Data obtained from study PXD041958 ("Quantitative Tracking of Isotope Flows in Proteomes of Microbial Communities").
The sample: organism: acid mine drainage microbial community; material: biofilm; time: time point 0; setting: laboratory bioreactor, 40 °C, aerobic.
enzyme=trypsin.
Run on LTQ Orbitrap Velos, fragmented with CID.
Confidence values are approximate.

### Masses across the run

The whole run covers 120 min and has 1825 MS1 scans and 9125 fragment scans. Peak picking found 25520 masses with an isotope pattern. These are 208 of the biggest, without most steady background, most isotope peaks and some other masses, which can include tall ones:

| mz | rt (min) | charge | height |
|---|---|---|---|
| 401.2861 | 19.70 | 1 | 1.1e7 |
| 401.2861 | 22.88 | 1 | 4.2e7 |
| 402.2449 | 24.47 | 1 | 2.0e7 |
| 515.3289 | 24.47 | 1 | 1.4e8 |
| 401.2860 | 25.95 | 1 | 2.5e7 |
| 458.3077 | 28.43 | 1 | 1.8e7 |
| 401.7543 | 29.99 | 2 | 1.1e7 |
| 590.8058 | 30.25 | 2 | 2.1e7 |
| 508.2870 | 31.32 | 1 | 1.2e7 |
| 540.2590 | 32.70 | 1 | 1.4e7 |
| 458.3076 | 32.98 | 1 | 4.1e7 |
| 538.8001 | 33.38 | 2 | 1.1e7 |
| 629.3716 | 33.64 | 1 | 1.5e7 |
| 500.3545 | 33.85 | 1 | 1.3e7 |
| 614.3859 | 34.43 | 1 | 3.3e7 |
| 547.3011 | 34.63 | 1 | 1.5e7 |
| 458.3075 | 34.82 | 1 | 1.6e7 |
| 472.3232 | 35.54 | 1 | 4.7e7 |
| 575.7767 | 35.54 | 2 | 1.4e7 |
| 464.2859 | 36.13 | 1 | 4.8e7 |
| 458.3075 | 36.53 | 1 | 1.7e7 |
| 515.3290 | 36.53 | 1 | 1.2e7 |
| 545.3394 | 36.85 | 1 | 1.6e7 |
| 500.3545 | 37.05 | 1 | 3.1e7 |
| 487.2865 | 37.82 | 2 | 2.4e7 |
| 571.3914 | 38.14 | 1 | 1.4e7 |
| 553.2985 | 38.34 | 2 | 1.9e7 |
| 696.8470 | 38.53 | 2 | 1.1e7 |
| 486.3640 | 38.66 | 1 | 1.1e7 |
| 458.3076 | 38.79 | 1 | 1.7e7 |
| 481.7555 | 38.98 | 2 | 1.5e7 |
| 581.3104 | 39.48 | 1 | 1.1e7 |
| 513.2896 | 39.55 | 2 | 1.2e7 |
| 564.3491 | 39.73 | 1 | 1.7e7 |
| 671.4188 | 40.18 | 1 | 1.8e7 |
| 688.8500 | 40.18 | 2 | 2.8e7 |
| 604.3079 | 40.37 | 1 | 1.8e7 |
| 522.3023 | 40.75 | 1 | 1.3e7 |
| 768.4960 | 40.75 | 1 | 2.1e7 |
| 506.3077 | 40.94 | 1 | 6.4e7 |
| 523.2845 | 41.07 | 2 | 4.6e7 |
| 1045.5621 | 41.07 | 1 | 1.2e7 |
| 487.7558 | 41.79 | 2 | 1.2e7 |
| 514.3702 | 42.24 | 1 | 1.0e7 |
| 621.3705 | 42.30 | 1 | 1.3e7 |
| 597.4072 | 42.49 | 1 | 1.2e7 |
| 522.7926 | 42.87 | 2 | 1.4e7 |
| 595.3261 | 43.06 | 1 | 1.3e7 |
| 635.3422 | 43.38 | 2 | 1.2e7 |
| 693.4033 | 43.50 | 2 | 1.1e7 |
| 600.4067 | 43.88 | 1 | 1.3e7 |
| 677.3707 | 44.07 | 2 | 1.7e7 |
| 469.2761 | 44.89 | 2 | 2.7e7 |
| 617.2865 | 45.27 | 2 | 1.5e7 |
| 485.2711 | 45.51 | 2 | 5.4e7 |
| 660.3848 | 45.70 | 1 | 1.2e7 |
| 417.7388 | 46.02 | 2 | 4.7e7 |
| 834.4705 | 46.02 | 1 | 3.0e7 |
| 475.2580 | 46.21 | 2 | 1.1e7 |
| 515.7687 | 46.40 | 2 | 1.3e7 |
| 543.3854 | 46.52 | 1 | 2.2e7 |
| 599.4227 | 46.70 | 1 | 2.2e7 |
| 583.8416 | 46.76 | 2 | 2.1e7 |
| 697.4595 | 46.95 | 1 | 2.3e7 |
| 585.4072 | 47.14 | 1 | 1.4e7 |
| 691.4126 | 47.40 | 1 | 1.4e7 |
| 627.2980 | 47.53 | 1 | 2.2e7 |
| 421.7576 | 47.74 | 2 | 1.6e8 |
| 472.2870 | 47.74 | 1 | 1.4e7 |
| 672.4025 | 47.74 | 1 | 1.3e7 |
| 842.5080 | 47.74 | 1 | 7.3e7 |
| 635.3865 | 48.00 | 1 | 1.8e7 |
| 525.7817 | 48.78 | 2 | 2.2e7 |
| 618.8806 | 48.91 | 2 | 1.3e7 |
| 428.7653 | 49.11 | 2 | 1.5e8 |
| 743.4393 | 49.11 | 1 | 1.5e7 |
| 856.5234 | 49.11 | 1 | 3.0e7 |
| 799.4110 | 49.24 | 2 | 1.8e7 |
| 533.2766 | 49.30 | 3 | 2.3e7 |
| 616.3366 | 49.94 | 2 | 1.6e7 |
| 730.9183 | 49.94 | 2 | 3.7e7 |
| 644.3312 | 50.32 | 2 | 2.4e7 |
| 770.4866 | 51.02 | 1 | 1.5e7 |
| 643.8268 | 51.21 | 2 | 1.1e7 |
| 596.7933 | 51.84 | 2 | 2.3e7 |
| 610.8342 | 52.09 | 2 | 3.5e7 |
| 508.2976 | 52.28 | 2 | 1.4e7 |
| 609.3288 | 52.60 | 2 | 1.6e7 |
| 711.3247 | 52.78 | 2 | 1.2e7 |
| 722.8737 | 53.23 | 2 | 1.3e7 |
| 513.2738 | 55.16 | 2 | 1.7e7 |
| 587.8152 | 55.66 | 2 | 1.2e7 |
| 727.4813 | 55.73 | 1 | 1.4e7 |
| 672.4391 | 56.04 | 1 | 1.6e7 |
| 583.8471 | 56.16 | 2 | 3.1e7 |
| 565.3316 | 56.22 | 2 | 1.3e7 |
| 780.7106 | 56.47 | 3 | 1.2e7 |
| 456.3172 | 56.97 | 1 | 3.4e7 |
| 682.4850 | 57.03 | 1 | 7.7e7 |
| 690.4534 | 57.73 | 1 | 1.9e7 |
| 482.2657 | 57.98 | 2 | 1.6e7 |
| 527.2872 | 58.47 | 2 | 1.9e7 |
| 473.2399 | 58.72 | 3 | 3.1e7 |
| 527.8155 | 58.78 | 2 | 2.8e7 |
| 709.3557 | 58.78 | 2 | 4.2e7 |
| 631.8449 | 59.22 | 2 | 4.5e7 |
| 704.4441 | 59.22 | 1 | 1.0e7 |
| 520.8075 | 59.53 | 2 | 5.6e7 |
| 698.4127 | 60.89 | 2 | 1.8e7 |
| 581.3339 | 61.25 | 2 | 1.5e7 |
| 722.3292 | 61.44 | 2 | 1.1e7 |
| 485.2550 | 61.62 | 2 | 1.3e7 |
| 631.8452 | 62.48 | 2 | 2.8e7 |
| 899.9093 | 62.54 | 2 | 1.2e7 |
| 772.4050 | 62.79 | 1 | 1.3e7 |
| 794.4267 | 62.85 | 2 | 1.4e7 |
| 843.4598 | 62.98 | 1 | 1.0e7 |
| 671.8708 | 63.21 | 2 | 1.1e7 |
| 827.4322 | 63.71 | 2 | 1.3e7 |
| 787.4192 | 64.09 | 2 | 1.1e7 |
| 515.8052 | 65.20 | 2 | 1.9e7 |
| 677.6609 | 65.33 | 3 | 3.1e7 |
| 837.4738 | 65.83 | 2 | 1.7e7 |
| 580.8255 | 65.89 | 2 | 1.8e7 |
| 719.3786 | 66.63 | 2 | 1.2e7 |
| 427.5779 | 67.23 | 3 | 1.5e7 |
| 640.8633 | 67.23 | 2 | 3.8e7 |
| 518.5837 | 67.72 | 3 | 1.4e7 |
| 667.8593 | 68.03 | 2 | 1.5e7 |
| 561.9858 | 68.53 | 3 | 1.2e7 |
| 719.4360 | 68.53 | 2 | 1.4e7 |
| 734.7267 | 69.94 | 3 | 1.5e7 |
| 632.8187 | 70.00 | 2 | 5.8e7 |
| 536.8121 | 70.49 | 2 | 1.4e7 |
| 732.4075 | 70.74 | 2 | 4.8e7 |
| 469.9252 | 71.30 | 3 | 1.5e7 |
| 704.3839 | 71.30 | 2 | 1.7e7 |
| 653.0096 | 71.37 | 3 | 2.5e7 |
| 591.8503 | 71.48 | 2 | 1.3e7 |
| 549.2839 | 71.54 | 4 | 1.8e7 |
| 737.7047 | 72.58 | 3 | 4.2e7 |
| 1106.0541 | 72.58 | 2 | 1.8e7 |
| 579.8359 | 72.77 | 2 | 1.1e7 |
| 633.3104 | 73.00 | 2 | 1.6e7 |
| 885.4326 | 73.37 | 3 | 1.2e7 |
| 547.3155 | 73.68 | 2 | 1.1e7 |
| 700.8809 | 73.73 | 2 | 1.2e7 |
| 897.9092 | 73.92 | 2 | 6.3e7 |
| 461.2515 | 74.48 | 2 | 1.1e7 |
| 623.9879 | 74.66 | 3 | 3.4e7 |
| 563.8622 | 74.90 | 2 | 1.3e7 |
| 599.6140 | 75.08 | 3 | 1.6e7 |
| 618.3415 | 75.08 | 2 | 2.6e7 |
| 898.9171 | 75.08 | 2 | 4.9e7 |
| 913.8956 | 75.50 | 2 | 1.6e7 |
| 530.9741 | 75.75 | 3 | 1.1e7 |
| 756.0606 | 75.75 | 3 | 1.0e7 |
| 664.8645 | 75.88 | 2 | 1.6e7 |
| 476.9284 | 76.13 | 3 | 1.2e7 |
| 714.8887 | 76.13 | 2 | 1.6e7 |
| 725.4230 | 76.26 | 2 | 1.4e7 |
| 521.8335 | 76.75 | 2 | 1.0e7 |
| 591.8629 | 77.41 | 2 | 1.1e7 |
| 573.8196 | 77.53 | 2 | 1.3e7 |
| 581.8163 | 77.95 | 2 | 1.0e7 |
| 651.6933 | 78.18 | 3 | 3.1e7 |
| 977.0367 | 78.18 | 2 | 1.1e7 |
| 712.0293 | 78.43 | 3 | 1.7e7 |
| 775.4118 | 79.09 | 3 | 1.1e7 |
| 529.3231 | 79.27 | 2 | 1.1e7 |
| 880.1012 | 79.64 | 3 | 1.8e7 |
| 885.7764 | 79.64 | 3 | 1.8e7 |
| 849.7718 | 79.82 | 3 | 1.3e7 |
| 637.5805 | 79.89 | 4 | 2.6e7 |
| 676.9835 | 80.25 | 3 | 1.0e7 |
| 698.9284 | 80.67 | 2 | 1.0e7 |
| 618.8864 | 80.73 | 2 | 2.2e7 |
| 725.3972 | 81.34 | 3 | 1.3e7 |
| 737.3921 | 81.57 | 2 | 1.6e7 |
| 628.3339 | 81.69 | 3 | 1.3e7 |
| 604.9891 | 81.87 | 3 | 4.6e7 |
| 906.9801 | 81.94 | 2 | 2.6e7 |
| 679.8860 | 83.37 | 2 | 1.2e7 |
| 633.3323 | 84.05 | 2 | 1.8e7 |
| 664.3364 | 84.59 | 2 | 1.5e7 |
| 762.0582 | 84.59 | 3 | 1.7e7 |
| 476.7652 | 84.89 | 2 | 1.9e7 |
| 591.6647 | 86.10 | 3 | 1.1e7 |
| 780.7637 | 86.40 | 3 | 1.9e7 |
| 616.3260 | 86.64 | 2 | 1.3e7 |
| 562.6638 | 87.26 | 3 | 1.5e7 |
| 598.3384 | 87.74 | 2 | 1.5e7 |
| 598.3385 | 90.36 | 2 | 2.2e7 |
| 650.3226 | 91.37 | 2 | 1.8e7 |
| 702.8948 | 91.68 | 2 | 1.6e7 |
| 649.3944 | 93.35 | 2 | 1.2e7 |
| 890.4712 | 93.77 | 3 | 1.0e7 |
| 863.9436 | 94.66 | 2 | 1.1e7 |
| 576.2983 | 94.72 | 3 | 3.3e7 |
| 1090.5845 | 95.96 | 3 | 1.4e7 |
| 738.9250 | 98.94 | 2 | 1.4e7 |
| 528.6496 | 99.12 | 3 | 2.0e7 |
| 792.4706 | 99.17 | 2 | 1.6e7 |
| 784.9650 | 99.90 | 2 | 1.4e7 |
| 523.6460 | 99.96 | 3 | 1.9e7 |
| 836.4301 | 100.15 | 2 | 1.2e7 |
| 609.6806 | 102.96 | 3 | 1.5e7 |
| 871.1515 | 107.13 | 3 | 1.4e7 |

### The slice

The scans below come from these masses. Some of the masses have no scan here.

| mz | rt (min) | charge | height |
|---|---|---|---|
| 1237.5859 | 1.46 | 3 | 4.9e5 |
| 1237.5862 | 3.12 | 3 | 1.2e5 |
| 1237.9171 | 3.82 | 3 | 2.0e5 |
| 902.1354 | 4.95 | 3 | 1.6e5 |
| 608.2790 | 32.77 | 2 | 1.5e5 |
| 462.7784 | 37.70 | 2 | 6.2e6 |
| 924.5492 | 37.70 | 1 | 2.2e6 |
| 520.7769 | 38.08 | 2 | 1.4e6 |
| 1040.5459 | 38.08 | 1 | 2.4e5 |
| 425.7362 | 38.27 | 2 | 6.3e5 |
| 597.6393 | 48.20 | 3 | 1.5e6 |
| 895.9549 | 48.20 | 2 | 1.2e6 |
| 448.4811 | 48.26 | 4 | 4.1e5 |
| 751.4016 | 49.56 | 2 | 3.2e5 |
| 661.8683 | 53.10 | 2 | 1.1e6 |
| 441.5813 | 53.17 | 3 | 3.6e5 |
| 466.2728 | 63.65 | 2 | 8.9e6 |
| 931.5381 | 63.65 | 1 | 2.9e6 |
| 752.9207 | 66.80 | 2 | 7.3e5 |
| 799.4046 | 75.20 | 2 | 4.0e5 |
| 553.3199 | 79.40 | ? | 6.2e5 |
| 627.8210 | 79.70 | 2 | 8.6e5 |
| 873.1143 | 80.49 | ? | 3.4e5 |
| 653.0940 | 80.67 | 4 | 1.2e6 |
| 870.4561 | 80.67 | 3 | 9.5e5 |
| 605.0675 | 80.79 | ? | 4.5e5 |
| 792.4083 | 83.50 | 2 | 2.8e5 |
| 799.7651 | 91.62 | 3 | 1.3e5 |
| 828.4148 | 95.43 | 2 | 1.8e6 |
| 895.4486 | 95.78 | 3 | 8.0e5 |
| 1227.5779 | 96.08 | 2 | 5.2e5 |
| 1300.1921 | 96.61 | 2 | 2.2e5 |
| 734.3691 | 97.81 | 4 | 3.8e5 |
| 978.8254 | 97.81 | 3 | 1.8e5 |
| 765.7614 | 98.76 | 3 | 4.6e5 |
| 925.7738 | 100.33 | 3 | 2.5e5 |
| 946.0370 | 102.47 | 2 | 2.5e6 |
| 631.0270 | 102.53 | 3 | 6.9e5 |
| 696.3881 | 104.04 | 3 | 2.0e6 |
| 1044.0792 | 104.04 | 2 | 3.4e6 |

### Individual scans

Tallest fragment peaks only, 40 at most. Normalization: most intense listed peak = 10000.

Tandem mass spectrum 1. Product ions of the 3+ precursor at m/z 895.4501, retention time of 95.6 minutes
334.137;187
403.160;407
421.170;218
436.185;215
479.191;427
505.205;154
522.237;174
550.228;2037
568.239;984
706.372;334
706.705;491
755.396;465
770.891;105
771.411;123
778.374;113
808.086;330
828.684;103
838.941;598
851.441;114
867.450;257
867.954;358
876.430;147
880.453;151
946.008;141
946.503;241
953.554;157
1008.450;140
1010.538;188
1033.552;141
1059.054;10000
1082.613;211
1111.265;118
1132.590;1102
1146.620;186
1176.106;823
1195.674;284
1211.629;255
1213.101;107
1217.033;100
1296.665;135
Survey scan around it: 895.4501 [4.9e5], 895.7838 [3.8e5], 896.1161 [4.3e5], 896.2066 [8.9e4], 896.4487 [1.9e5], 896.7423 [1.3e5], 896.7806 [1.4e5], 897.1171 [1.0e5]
Potential peptides:
#1 DFASFPEITPEYSFGVPIRDLQR	0.90
What each peak is: y14++ (838.941), y16++ (946.008), y17++ (1010.538), y18++ (1059.054), y19++ (1132.590), y20++ (1176.106), y21++ (1211.629), y21+++ (808.086), b3 (334.137), b4 (421.170), b5 (568.239), y15-H2O++ (880.453), b4-H2O (403.160), b5-H2O (550.228), y16++ isotope (946.503)

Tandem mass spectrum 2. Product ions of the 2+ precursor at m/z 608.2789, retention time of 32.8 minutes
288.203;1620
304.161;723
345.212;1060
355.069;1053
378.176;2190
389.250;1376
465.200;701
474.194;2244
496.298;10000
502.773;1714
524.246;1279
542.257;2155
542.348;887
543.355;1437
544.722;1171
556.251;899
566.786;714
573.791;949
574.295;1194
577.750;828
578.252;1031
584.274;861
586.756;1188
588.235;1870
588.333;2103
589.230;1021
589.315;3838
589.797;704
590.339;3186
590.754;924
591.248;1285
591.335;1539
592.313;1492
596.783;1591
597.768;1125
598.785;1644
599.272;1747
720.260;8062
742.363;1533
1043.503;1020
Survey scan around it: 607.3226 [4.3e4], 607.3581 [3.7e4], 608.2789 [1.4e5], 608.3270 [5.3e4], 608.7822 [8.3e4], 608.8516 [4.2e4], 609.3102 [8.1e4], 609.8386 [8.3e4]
Potential peptides:
#1 SRDDMDHAIR	0.85
#2 anything else	0.15
What each peak is: y2 (288.203), y4 (496.298), y6 (742.363), b4 (474.194), b6 (720.260), y9-NH3++ (556.251), precursor-H2O++ (599.272)

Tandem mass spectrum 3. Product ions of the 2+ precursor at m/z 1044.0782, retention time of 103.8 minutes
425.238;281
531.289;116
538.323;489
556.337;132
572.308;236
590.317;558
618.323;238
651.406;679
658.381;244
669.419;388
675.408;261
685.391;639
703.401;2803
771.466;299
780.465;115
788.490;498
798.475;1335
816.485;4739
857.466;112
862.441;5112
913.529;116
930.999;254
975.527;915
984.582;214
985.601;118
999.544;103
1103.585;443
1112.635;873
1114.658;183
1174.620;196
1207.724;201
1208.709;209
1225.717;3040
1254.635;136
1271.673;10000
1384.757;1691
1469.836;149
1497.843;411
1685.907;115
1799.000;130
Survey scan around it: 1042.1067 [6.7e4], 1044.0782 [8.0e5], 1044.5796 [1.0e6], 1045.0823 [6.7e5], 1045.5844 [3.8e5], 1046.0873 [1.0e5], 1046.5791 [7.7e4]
Potential peptides:
#1 ILFSEILPAQIPFSEINR	0.99
What each peak is: y4 (531.289), y5 (618.323), y7 (862.441), y8 (975.527), y9 (1103.585), y10 (1174.620), y11 (1271.673), y12 (1384.757), y13 (1497.843), y15++ (857.466), y16++ (930.999), b5 (590.317), b6 (703.401), b7 (816.485), b9 (984.582), b10 (1112.635), b11 (1225.717), b13 (1469.836), b15 (1685.907), b16 (1799.000), y11-NH3 (1254.635), b5-H2O (572.308), b6-H2O (685.391), b7-H2O (798.475), a6 (675.408), a7 (788.490)

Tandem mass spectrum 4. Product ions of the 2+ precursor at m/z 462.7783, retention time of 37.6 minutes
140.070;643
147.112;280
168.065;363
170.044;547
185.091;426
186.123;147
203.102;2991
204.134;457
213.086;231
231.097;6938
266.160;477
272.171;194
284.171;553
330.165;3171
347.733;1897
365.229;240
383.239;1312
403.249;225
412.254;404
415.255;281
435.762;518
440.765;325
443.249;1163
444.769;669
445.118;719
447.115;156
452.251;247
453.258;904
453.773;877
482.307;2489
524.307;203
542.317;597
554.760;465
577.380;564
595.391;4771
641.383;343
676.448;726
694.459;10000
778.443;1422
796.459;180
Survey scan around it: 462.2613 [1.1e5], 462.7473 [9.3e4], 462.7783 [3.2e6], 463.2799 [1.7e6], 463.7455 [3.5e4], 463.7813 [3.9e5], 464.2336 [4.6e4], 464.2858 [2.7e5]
Potential peptides:
#1 TEVIVVHK	0.99
What each peak is: y1 (147.112), y2 (284.171), y3 (383.239), y4 (482.307), y5 (595.391), y6 (694.459), y6++ (347.733), y7++ (412.254), b2 (231.097), b3 (330.165), b4 (443.249), b5 (542.317), b6 (641.383), b7 (778.443), y2-H2O (266.160), y3-H2O (365.229), y7-H2O++ (403.249), b2-H2O (213.086), b5-H2O (524.307), a2 (203.102), a4 (415.255), precursor-H2O++ (453.773)

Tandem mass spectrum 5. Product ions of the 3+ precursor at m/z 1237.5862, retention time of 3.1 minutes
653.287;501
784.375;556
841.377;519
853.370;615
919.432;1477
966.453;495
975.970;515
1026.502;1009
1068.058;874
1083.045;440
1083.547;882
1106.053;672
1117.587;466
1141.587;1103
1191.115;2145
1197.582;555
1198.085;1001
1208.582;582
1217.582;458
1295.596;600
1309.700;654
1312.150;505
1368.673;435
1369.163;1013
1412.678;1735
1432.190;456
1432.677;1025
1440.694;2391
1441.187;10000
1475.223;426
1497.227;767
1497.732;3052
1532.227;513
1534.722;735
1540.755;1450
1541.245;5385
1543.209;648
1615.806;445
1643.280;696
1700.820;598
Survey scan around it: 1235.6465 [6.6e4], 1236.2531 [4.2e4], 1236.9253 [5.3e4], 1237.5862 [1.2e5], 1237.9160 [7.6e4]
Potential peptides:
#1 YFDGFSIGSNDLTQ[+0.9840]LTLGVDRDSEILAESFDER	0.90
What each peak is: y5 (653.287), y7 (853.370), y8 (966.453), y10 (1208.582), y11 (1295.596), y14++ (841.377), y16++ (919.432), y17++ (975.970), y18++ (1026.502), y19++ (1083.045), y21++ (1198.085), y23++ (1312.150), y24++ (1369.163), y25++ (1412.678), y26++ (1441.187), y27++ (1497.732), y28++ (1541.245), y30++ (1643.280), y31++ (1700.820), y26-H2O++ (1432.190), y26-NH3++ (1432.677), y28-H2O++ (1532.227), y19++ isotope (1083.547)

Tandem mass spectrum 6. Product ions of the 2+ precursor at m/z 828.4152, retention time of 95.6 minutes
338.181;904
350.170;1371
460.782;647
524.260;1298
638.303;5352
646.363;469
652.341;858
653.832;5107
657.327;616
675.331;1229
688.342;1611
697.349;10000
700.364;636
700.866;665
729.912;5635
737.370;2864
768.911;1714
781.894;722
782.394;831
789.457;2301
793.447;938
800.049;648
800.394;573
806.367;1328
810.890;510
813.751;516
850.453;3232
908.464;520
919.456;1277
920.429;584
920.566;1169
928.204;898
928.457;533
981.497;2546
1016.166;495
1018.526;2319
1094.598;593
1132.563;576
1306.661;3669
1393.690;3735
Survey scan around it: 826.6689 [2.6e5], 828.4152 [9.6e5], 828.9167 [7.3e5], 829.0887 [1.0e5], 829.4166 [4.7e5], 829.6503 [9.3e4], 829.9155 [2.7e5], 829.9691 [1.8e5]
Potential peptides:
#1 YVSPDLMLVNWYR	0.99
What each peak is: y2 (338.181), y3 (524.260), y4 (638.303), y5 (737.370), y6 (850.453), y7 (981.497), y10 (1306.661), y10++ (653.832), y11 (1393.690), y11++ (697.349), b3 (350.170), b6 (675.331), b7 (806.367), b8 (919.456), b9 (1018.526), b10 (1132.563), y11-H2O++ (688.342), b6-H2O (657.327)

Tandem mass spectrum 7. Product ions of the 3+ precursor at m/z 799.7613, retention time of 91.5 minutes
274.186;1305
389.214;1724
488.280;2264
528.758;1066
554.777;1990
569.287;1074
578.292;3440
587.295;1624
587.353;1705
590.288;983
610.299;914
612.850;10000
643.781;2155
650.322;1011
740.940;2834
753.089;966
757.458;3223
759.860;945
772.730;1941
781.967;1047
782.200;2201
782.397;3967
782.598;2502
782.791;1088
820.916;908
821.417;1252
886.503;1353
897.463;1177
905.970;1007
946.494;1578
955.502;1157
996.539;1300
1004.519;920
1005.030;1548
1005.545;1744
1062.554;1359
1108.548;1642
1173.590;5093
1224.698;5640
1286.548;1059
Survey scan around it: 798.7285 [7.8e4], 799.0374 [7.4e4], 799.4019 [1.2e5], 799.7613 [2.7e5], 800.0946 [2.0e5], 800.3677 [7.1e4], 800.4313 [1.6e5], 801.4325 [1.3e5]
Potential peptides:
#1 SANWKDASLTVPAGIEGIVVDVR	0.90
What each peak is: y2 (274.186), y3 (389.214), y4 (488.280), y5 (587.353), y7 (757.458), y8 (886.503), y12 (1224.698), y12++ (612.850), b5 (587.295), b11 (1173.590), b16++ (820.916), b18++ (905.970), b19++ (955.502), b20++ (1005.030), b21++ (1062.554), b5-H2O (569.287), b10-H2O++ (528.758), b11-H2O++ (578.292), b18-NH3++ (897.463), b19-H2O++ (946.494), b20-NH3++ (996.539), b16++ isotope (821.417)

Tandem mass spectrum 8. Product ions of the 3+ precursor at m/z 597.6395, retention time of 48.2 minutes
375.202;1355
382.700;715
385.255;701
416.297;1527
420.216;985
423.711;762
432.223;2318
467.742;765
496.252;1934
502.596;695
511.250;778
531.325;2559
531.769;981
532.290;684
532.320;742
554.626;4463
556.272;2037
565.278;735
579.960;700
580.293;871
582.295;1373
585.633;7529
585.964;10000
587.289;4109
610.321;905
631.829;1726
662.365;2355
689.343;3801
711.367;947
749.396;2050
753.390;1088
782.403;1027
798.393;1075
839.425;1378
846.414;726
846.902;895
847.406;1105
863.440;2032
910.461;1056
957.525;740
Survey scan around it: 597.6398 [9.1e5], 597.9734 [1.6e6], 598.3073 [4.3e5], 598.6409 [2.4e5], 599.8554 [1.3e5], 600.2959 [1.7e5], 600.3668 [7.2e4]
Potential peptides:
#1 EGVKN[+0.9840]VTAGANSMDIKR	0.99
What each peak is: y3 (416.297), y4 (531.325), y5 (662.365), y6 (749.396), y6++ (375.202), y7 (863.440), y7++ (432.223), y8++ (467.742), y9++ (496.252), y10++ (531.769), y11++ (582.295), y12++ (631.829), y13++ (689.343), y14++ (753.390), y14+++ (502.596), y16+++ (554.626), b12++ (565.278), y7-NH3 (846.414), y7-NH3++ (423.711), b5-H2O (511.250), b6-H2O (610.321), b7-H2O (711.367), b8-H2O (782.403), b9-H2O (839.425), b9-H2O++ (420.216), b10-H2O (910.461), b12-H2O++ (556.272)

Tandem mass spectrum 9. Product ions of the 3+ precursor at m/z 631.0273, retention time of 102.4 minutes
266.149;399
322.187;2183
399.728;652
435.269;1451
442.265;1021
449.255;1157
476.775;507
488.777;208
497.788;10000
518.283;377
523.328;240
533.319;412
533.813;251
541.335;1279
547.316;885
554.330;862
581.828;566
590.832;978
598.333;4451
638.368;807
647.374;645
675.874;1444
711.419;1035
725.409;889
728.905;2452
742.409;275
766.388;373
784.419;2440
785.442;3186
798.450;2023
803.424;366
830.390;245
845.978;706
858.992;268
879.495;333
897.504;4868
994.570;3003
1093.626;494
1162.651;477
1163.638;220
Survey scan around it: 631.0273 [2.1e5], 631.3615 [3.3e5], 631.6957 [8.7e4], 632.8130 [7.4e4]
Potential peptides:
#1 VTAGLVGGEIPVSLYLFR	0.99
What each peak is: y2 (322.187), y3 (435.269), y4 (598.333), y5 (711.419), y6 (798.450), y6++ (399.728), y8++ (497.788), y9++ (554.330), y12++ (675.874), y13++ (725.409), y16++ (845.978), b5 (442.265), b6 (541.335), b9 (784.419), b10 (897.504), b12 (1093.626), b6-H2O (523.328), b10-H2O (879.495), b13-H2O (1162.651)

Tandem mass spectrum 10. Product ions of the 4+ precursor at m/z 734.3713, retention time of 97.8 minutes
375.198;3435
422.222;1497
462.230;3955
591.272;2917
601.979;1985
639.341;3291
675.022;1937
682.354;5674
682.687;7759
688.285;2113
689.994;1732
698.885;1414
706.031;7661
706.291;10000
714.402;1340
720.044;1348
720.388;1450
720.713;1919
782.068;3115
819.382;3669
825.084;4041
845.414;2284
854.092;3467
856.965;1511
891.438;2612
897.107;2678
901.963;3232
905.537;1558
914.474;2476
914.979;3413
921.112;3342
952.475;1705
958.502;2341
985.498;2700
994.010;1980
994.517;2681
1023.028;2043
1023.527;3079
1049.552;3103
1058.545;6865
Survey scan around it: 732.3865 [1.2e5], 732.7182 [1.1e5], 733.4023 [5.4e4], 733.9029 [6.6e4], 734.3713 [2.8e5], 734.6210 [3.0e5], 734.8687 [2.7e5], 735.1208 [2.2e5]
Potential peptides:
#1 AWADNKIDRNTYQILLEALDESEAR	0.90
What each peak is: y3 (375.198), y4 (462.230), y5 (591.272), y7 (819.382), b14++ (845.414), b15++ (901.963), b16++ (958.502), b16+++ (639.341), b17++ (1023.028), b17+++ (682.354), b18++ (1058.545), b18+++ (706.031), b20+++ (782.068), b21+++ (825.084), b22+++ (854.092), b23+++ (897.107), y6-H2O (688.285), b17+++ isotope (682.687), b17++ isotope (1023.527)

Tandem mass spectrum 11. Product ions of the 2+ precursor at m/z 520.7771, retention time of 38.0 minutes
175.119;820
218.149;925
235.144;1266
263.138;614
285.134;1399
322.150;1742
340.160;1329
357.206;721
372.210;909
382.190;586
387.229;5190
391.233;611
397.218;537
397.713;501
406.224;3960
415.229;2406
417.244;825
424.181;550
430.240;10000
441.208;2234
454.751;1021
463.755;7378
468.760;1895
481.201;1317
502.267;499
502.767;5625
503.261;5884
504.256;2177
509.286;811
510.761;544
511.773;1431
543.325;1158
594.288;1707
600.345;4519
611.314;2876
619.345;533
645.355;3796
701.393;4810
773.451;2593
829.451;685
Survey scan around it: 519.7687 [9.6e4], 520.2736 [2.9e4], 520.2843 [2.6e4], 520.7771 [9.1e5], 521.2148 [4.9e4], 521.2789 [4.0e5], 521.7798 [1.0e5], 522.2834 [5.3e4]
Potential peptides:
#1 NPQTGLPTGR	0.99
What each peak is: y1 (175.119), y4 (430.240), y5 (543.325), y6 (600.345), y7 (701.393), y8 (829.451), y8++ (415.229), y9++ (463.755), b3 (340.160), b4 (441.208), b6 (611.314), y8-H2O++ (406.224), y9-H2O++ (454.751), b3-H2O (322.150), b4-NH3 (424.181), b5-NH3 (481.201), b6-NH3 (594.288), precursor-H2O++ (511.773)

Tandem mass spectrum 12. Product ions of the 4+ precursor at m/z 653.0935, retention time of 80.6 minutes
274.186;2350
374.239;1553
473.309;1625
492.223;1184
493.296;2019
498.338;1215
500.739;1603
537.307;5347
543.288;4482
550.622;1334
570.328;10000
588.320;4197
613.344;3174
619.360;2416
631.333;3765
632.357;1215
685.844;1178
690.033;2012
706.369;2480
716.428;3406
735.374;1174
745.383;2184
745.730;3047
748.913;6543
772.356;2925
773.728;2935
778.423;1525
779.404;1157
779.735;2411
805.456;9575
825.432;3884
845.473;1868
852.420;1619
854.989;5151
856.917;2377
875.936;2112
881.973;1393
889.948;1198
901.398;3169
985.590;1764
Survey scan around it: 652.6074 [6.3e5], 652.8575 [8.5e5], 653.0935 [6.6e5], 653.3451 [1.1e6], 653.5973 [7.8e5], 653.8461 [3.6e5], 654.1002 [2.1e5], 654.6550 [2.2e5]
Potential peptides:
#1 ARIEEVGRPVEFLLVEDNPGDVR	0.90
What each peak is: y2 (274.186), y5 (543.288), y7 (772.356), y8 (901.398), y9++ (500.739), b13++ (748.913), b14++ (805.456), b14+++ (537.307), b15++ (854.989), b15+++ (570.328), b16+++ (613.344), b21+++ (779.404), y9-NH3++ (492.223), int FLLV (473.309), b21+++ isotope (779.735)

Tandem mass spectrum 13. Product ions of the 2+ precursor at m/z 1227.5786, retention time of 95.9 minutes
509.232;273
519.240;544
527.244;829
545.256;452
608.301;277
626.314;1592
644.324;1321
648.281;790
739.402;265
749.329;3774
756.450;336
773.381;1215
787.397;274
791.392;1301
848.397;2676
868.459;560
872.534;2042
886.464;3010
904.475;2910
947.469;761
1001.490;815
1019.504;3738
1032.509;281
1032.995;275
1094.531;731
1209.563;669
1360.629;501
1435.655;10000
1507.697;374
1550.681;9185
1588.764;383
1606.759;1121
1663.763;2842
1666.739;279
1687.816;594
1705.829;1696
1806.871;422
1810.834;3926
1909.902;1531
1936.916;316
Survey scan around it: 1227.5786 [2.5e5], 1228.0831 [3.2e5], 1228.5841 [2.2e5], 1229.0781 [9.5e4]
Potential peptides:
#1 GSAETVVFLDPEDFVVTEENEK	0.99
What each peak is: y4 (519.240), y5 (648.281), y6 (749.329), y7 (848.397), y8 (947.469), y9 (1094.531), y10 (1209.563), y12 (1435.655), y13 (1550.681), y14 (1663.763), y15 (1810.834), y16 (1909.902), b6 (545.256), b7 (644.324), b8 (791.392), b9 (904.475), b10 (1019.504), b13 (1360.629), b14 (1507.697), b15 (1606.759), b16 (1705.829), b17 (1806.871), b6-H2O (527.244), b7-H2O (626.314), b8-H2O (773.381), b9-H2O (886.464), b10-H2O (1001.490), b16-H2O (1687.816)

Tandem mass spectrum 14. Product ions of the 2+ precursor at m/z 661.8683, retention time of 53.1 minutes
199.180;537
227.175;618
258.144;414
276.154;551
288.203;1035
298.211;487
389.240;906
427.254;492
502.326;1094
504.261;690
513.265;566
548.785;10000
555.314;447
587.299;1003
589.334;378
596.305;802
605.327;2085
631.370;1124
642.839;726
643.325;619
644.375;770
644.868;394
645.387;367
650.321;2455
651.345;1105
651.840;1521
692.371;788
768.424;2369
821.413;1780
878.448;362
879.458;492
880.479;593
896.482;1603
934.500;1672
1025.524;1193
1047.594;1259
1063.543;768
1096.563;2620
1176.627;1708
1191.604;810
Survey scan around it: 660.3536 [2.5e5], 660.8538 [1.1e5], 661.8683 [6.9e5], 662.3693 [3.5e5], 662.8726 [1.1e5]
Potential peptides:
#1 LLAEQHELLEK	0.99
What each peak is: y2 (276.154), y3 (389.240), y4 (502.326), y5 (631.370), y6 (768.424), y7 (896.482), y8 (1025.524), y8++ (513.265), y9 (1096.563), y9++ (548.785), y10++ (605.327), b2 (227.175), b3 (298.211), b4 (427.254), b5 (555.314), b6 (692.371), b7 (821.413), b8 (934.500), b9 (1047.594), b10 (1176.627), y2-H2O (258.144), y7-NH3 (879.458), y8-H2O++ (504.261), a2 (199.180)

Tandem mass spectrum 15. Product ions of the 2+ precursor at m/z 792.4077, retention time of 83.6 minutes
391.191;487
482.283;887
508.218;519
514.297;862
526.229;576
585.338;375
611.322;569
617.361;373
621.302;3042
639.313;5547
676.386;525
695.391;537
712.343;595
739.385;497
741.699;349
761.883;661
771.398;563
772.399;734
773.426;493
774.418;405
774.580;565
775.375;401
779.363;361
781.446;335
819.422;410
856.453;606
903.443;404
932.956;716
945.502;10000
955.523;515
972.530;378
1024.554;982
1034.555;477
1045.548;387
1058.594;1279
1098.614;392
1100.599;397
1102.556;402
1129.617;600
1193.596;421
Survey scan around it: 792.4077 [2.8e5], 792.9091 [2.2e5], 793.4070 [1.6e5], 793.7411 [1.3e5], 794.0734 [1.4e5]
Potential peptides:
#1 GSFYALPQSPQ[+0.9840]LFK	0.30
#2 GSFYALPQ[+0.9840]SPQLFK	0.25
#3 anything else	0.45
What each peak is (best match): y8 (945.502), y9 (1058.594), y10 (1129.617), b5 (526.229), b6 (639.313), b5-H2O (508.218), b6-H2O (621.302), a6 (611.322)

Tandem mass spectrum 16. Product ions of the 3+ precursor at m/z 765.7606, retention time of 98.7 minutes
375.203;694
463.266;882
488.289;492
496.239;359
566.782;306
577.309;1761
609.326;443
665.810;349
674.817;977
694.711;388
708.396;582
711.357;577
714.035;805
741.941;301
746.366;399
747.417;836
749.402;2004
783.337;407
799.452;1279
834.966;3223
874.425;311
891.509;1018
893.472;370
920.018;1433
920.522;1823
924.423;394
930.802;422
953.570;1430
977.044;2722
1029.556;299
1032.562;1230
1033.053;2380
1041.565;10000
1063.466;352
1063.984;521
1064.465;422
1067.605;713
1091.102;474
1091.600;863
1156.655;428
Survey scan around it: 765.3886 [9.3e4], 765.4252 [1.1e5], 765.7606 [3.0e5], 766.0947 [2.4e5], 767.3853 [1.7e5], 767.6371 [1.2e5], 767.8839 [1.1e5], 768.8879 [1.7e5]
Potential peptides:
#1 IVENGLADVVLLDIRDGVAQGK picked at isotope +1	0.90
What each peak is: y14++ (741.941), y15++ (799.452), y16++ (834.966), y17++ (891.509), y18++ (920.018), y19++ (977.044), y20++ (1041.565), y20+++ (694.711), y21++ (1091.102), y9-H2O++ (463.266), y20-H2O++ (1032.562), y20-NH3++ (1033.053), b5-NH3 (496.239), b6-NH3 (609.326), b9-H2O (893.472), y18++ isotope (920.522), y21++ isotope (1091.600)

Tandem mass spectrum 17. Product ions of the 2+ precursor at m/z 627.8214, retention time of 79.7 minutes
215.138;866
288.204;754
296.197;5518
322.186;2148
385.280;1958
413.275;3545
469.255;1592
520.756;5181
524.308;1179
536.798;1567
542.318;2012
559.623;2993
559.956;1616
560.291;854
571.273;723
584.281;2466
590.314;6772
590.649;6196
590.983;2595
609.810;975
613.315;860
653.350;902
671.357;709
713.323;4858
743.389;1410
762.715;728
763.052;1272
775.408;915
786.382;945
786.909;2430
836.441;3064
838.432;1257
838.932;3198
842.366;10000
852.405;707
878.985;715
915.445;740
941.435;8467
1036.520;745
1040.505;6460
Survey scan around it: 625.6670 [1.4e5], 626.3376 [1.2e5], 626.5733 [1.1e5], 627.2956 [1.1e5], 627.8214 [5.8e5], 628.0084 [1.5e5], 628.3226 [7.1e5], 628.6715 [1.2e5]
Potential peptides:
#1 LTVVEEDFFR	0.99
What each peak is: y2 (322.186), y3 (469.255), y4 (584.281), y5 (713.323), y6 (842.366), y7 (941.435), y8 (1040.505), y8++ (520.756), y9++ (571.273), b2 (215.138), b4 (413.275), b5 (542.318), b6 (671.357), b7 (786.382), b3-H2O (296.197), b5-H2O (524.308), b6-H2O (653.350), b8-H2O (915.445), a4 (385.280)

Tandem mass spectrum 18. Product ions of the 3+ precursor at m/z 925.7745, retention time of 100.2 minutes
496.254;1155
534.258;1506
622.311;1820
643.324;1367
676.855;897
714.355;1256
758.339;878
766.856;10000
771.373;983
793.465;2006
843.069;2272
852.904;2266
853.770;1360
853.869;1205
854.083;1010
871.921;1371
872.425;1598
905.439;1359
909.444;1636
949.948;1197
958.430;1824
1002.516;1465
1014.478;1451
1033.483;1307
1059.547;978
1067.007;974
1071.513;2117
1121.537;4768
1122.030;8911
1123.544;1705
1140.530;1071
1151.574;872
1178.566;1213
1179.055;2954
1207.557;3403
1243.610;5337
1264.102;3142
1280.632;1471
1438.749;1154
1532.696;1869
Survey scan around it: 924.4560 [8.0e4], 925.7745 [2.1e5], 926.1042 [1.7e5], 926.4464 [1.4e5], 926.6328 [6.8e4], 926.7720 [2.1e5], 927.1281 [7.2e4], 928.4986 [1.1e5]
Potential peptides:
#1 TFIGDPDRMPLPSNYLDEAFYWK	0.99
What each peak is: y3 (496.254), y4 (643.324), y5 (714.355), y7 (958.430), y8 (1071.513), y12 (1532.696), y12++ (766.856), y14++ (871.921), y18++ (1121.537), y19++ (1179.055), y20++ (1207.557), y21++ (1264.102), y21+++ (843.069), b5 (534.258), b9 (1033.483), b11 (1243.610), b11++ (622.311), b14++ (771.373), b15++ (852.904), b16++ (909.444), b19++ (1067.007), b20++ (1140.530), y12-NH3++ (758.339), y14++ isotope (872.425), y18++ isotope (1122.030)

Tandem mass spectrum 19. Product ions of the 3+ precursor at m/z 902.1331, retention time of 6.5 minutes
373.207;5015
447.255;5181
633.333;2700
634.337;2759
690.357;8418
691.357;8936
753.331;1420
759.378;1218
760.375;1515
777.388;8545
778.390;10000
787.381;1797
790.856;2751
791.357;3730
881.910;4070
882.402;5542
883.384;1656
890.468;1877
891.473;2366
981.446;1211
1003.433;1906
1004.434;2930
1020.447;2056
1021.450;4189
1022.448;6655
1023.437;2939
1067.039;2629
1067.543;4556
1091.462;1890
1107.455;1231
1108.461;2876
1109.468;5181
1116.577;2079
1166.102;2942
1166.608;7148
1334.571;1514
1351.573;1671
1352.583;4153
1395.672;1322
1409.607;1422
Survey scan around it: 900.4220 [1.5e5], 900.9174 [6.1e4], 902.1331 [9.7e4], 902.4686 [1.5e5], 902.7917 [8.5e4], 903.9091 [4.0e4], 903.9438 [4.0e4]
Potential peptides: unidentified

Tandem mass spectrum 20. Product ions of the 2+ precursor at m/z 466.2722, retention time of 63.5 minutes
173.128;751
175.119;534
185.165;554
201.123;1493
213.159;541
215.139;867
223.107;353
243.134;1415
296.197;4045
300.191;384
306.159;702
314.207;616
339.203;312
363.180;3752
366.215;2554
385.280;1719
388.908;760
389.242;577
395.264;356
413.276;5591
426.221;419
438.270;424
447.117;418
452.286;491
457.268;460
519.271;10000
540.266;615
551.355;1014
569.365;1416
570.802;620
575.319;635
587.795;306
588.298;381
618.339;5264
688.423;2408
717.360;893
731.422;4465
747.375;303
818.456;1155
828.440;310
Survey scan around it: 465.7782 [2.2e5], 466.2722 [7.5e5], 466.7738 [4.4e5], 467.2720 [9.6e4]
Potential peptides:
#1 ISIVGVGMR	0.99
What each peak is: y1 (175.119), y2 (306.159), y3 (363.180), y5 (519.271), y6 (618.339), y7 (731.422), y7++ (366.215), y8 (818.456), b2 (201.123), b3 (314.207), b4 (413.276), b6 (569.365), b3-H2O (296.197), b4-H2O (395.264), b5-H2O (452.286), b6-H2O (551.355), a2 (173.128), a4 (385.280), precursor-H2O++ (457.268), int IV-CO (185.165), int IV (213.159), int SIV (300.191)

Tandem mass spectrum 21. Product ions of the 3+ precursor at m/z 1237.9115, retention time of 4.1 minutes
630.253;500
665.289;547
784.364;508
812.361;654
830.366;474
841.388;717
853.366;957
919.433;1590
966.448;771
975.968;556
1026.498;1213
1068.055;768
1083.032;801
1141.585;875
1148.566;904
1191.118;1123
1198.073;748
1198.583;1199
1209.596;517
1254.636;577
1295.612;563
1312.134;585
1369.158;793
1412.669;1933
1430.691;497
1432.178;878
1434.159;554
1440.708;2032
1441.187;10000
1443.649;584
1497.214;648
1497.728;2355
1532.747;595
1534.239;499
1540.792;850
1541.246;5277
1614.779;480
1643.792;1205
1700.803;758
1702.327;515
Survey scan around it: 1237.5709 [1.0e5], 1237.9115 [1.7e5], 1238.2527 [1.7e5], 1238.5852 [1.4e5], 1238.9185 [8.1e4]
Potential peptides:
#1 YFDGFSIGSNDLTQ[+0.9840]LTLGVDRDSEILAESFDER picked at isotope +1	0.90
What each peak is: y7 (853.366), y8 (966.448), y11 (1295.612), y14++ (841.388), y16++ (919.433), y17++ (975.968), y18++ (1026.498), y19++ (1083.032), y21++ (1198.073), y22++ (1254.636), y23++ (1312.134), y24++ (1369.158), y25++ (1412.669), y26++ (1441.187), y27++ (1497.728), y28++ (1541.246), y29++ (1614.779), y31++ (1700.803), b5 (630.253), b7 (830.366), y26-H2O++ (1432.178), y28-NH3++ (1532.747), b7-H2O (812.361), y21++ isotope (1198.583)

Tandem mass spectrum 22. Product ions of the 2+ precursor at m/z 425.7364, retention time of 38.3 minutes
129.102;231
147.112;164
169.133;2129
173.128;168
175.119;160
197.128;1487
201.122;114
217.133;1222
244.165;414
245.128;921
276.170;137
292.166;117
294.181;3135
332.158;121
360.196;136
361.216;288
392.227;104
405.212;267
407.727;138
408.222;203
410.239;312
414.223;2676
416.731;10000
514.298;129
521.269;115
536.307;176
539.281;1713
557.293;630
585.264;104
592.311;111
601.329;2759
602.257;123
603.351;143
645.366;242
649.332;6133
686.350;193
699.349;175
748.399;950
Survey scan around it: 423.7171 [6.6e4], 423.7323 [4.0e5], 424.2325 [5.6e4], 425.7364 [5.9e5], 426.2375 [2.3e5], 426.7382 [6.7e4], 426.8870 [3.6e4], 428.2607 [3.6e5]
Potential peptides:
#1 SLNIEFK	0.50
#2 anything else	0.50
What each peak is: y1 (147.112), y2 (294.181), y4 (536.307), b2 (201.122), b5 (557.293), y1-H2O (129.102), y2-H2O (276.170), y3-H2O (405.212), b4-H2O (410.239), b5-H2O (539.281), b6-H2O (686.350), a2 (173.128), precursor-H2O++ (416.731)

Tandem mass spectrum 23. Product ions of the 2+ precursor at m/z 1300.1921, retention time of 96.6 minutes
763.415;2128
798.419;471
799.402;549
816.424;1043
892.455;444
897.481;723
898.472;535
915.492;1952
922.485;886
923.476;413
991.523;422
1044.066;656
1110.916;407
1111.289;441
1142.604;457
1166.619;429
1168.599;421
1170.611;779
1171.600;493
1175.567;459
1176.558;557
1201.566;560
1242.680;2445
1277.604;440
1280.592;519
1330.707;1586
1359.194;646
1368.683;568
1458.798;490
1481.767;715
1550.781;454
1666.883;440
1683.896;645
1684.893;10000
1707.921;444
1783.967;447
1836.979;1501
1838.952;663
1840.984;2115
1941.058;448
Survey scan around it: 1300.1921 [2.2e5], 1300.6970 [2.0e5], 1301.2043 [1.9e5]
Potential peptides:
#1 DGQLVFVGVPEKPIEVQ[+0.9840]PFAMIGK	0.90
What each peak is: y7 (763.415), y8 (892.455), y9 (991.523), y12 (1330.707), y13 (1458.798), y15 (1684.893), y16 (1783.967), y17 (1840.984), y19++ (1044.066), y23++ (1242.680), b8 (816.424), b9 (915.492), b16 (1707.921), b17 (1836.979), y15-H2O (1666.883), b8-H2O (798.419), b8-NH3 (799.402), b9-H2O (897.481), b9-NH3 (898.472)

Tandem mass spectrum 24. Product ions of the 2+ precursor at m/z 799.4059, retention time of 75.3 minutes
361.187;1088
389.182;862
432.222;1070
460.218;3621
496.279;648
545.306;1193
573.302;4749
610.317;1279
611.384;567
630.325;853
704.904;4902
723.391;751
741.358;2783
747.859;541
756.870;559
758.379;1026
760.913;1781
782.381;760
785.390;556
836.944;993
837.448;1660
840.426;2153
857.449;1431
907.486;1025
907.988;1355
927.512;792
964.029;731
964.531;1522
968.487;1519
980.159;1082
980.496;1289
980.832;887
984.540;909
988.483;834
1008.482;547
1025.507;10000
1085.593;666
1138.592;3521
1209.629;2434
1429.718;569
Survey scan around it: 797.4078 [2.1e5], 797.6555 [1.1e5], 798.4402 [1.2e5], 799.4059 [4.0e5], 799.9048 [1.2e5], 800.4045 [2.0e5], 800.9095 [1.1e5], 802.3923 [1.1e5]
Potential peptides:
#1 PAGYAIGQVMNSYVK	0.99
What each peak is: y4 (496.279), y5 (610.317), y6 (741.358), y7 (840.426), y8 (968.487), y9 (1025.507), y10 (1138.592), y11 (1209.629), y13 (1429.718), b4 (389.182), b5 (460.218), b6 (573.302), b7 (630.325), b8 (758.379), b9 (857.449), b10 (988.483), y9-NH3 (1008.482), a4 (361.187), a5 (432.222), a6 (545.306)

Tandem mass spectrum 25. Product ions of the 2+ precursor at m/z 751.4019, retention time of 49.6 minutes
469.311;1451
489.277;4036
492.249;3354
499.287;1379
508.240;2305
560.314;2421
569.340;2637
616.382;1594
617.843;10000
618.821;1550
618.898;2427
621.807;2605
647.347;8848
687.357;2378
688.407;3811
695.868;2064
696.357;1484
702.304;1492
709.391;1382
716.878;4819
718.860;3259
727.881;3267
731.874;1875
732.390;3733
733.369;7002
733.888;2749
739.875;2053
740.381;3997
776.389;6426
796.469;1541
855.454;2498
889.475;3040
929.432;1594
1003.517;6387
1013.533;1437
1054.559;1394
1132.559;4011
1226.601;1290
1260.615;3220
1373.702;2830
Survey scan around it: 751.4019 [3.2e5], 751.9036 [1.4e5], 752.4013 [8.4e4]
Potential peptides:
#1 KLQENLESAGSIGR	0.99
What each peak is: y5 (489.277), y6 (560.314), y7 (647.347), y8 (776.389), y9 (889.475), y10 (1003.517), y11 (1132.559), y12 (1260.615), y13 (1373.702), y13++ (687.357), b4 (499.287), b7 (855.454), b9 (1013.533), y12-H2O++ (621.807), b6-NH3 (709.391)

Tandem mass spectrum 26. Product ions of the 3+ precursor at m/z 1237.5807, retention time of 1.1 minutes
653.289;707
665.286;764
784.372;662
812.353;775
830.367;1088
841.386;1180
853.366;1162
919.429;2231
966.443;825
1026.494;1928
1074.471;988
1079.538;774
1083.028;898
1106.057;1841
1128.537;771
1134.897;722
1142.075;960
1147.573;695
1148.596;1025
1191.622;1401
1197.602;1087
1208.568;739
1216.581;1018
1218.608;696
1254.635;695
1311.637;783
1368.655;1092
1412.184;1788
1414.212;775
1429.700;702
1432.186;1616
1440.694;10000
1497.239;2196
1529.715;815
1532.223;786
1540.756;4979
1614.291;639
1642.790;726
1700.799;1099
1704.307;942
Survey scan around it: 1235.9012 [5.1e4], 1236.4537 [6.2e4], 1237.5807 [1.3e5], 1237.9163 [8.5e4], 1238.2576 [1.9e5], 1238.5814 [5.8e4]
Potential peptides:
#1 YFDGFSIGSNDLTQLTLGVDRDSEILAESFDER picked at isotope +1	0.90
What each peak is: y5 (653.289), y7 (853.366), y8 (966.443), y9 (1079.538), y10 (1208.568), y14++ (841.386), y16++ (919.429), y18++ (1026.494), y19++ (1083.028), y21++ (1197.602), y23++ (1311.637), y24++ (1368.655), y25++ (1412.184), y26++ (1440.694), y27++ (1497.239), y28++ (1540.756), y29++ (1614.291), y30++ (1642.790), b7 (830.367), y26-NH3++ (1432.186), y28-NH3++ (1532.223), b7-H2O (812.353)

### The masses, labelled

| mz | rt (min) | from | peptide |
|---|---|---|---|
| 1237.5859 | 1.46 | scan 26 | YFDGFSIGSNDLTQLTLGVDRDSEILAESFDER picked at isotope +1 |
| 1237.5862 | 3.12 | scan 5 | YFDGFSIGSNDLTQ[+0.9840]LTLGVDRDSEILAESFDER |
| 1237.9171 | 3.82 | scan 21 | YFDGFSIGSNDLTQ[+0.9840]LTLGVDRDSEILAESFDER picked at isotope +1 |
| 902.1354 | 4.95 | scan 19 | unknown |
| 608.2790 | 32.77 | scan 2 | SRDDMDHAIR |
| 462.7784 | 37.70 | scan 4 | TEVIVVHK |
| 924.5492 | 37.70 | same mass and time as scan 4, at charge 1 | TEVIVVHK |
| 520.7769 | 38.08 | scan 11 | NPQTGLPTGR |
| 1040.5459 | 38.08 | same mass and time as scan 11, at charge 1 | NPQTGLPTGR |
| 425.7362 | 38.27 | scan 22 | SLNIEFK (only a guess) |
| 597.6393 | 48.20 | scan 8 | EGVKN[+0.9840]VTAGANSMDIKR |
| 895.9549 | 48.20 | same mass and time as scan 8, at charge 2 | EGVKN[+0.9840]VTAGANSMDIKR |
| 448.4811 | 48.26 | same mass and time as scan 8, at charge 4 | EGVKN[+0.9840]VTAGANSMDIKR |
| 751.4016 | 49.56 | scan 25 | KLQENLESAGSIGR |
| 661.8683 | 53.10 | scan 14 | LLAEQHELLEK |
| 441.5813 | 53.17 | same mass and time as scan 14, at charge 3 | LLAEQHELLEK |
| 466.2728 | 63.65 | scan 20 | ISIVGVGMR |
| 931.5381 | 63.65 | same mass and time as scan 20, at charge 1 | ISIVGVGMR |
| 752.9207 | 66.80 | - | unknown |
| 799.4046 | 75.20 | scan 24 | PAGYAIGQVMNSYVK |
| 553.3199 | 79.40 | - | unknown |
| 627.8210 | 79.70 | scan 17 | LTVVEEDFFR |
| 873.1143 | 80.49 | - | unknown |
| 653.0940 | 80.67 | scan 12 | ARIEEVGRPVEFLLVEDNPGDVR |
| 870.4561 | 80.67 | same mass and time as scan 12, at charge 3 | ARIEEVGRPVEFLLVEDNPGDVR |
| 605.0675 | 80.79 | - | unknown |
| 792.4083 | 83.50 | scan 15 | GSFYALPQSPQ[+0.9840]LFK (only a guess) |
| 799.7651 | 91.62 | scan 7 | SANWKDASLTVPAGIEGIVVDVR |
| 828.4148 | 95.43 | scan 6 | YVSPDLMLVNWYR |
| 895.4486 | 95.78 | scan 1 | DFASFPEITPEYSFGVPIRDLQR |
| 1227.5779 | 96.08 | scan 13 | GSAETVVFLDPEDFVVTEENEK |
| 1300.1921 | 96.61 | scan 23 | DGQLVFVGVPEKPIEVQ[+0.9840]PFAMIGK |
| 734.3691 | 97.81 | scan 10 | AWADNKIDRNTYQILLEALDESEAR |
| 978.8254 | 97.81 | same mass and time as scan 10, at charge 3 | AWADNKIDRNTYQILLEALDESEAR |
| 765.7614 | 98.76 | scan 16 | IVENGLADVVLLDIRDGVAQGK picked at isotope +1 |
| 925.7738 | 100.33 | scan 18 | TFIGDPDRMPLPSNYLDEAFYWK |
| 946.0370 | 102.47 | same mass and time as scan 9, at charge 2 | VTAGLVGGEIPVSLYLFR |
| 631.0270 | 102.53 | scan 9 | VTAGLVGGEIPVSLYLFR |
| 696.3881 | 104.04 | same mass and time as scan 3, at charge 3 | ILFSEILPAQIPFSEINR |
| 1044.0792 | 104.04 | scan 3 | ILFSEILPAQIPFSEINR |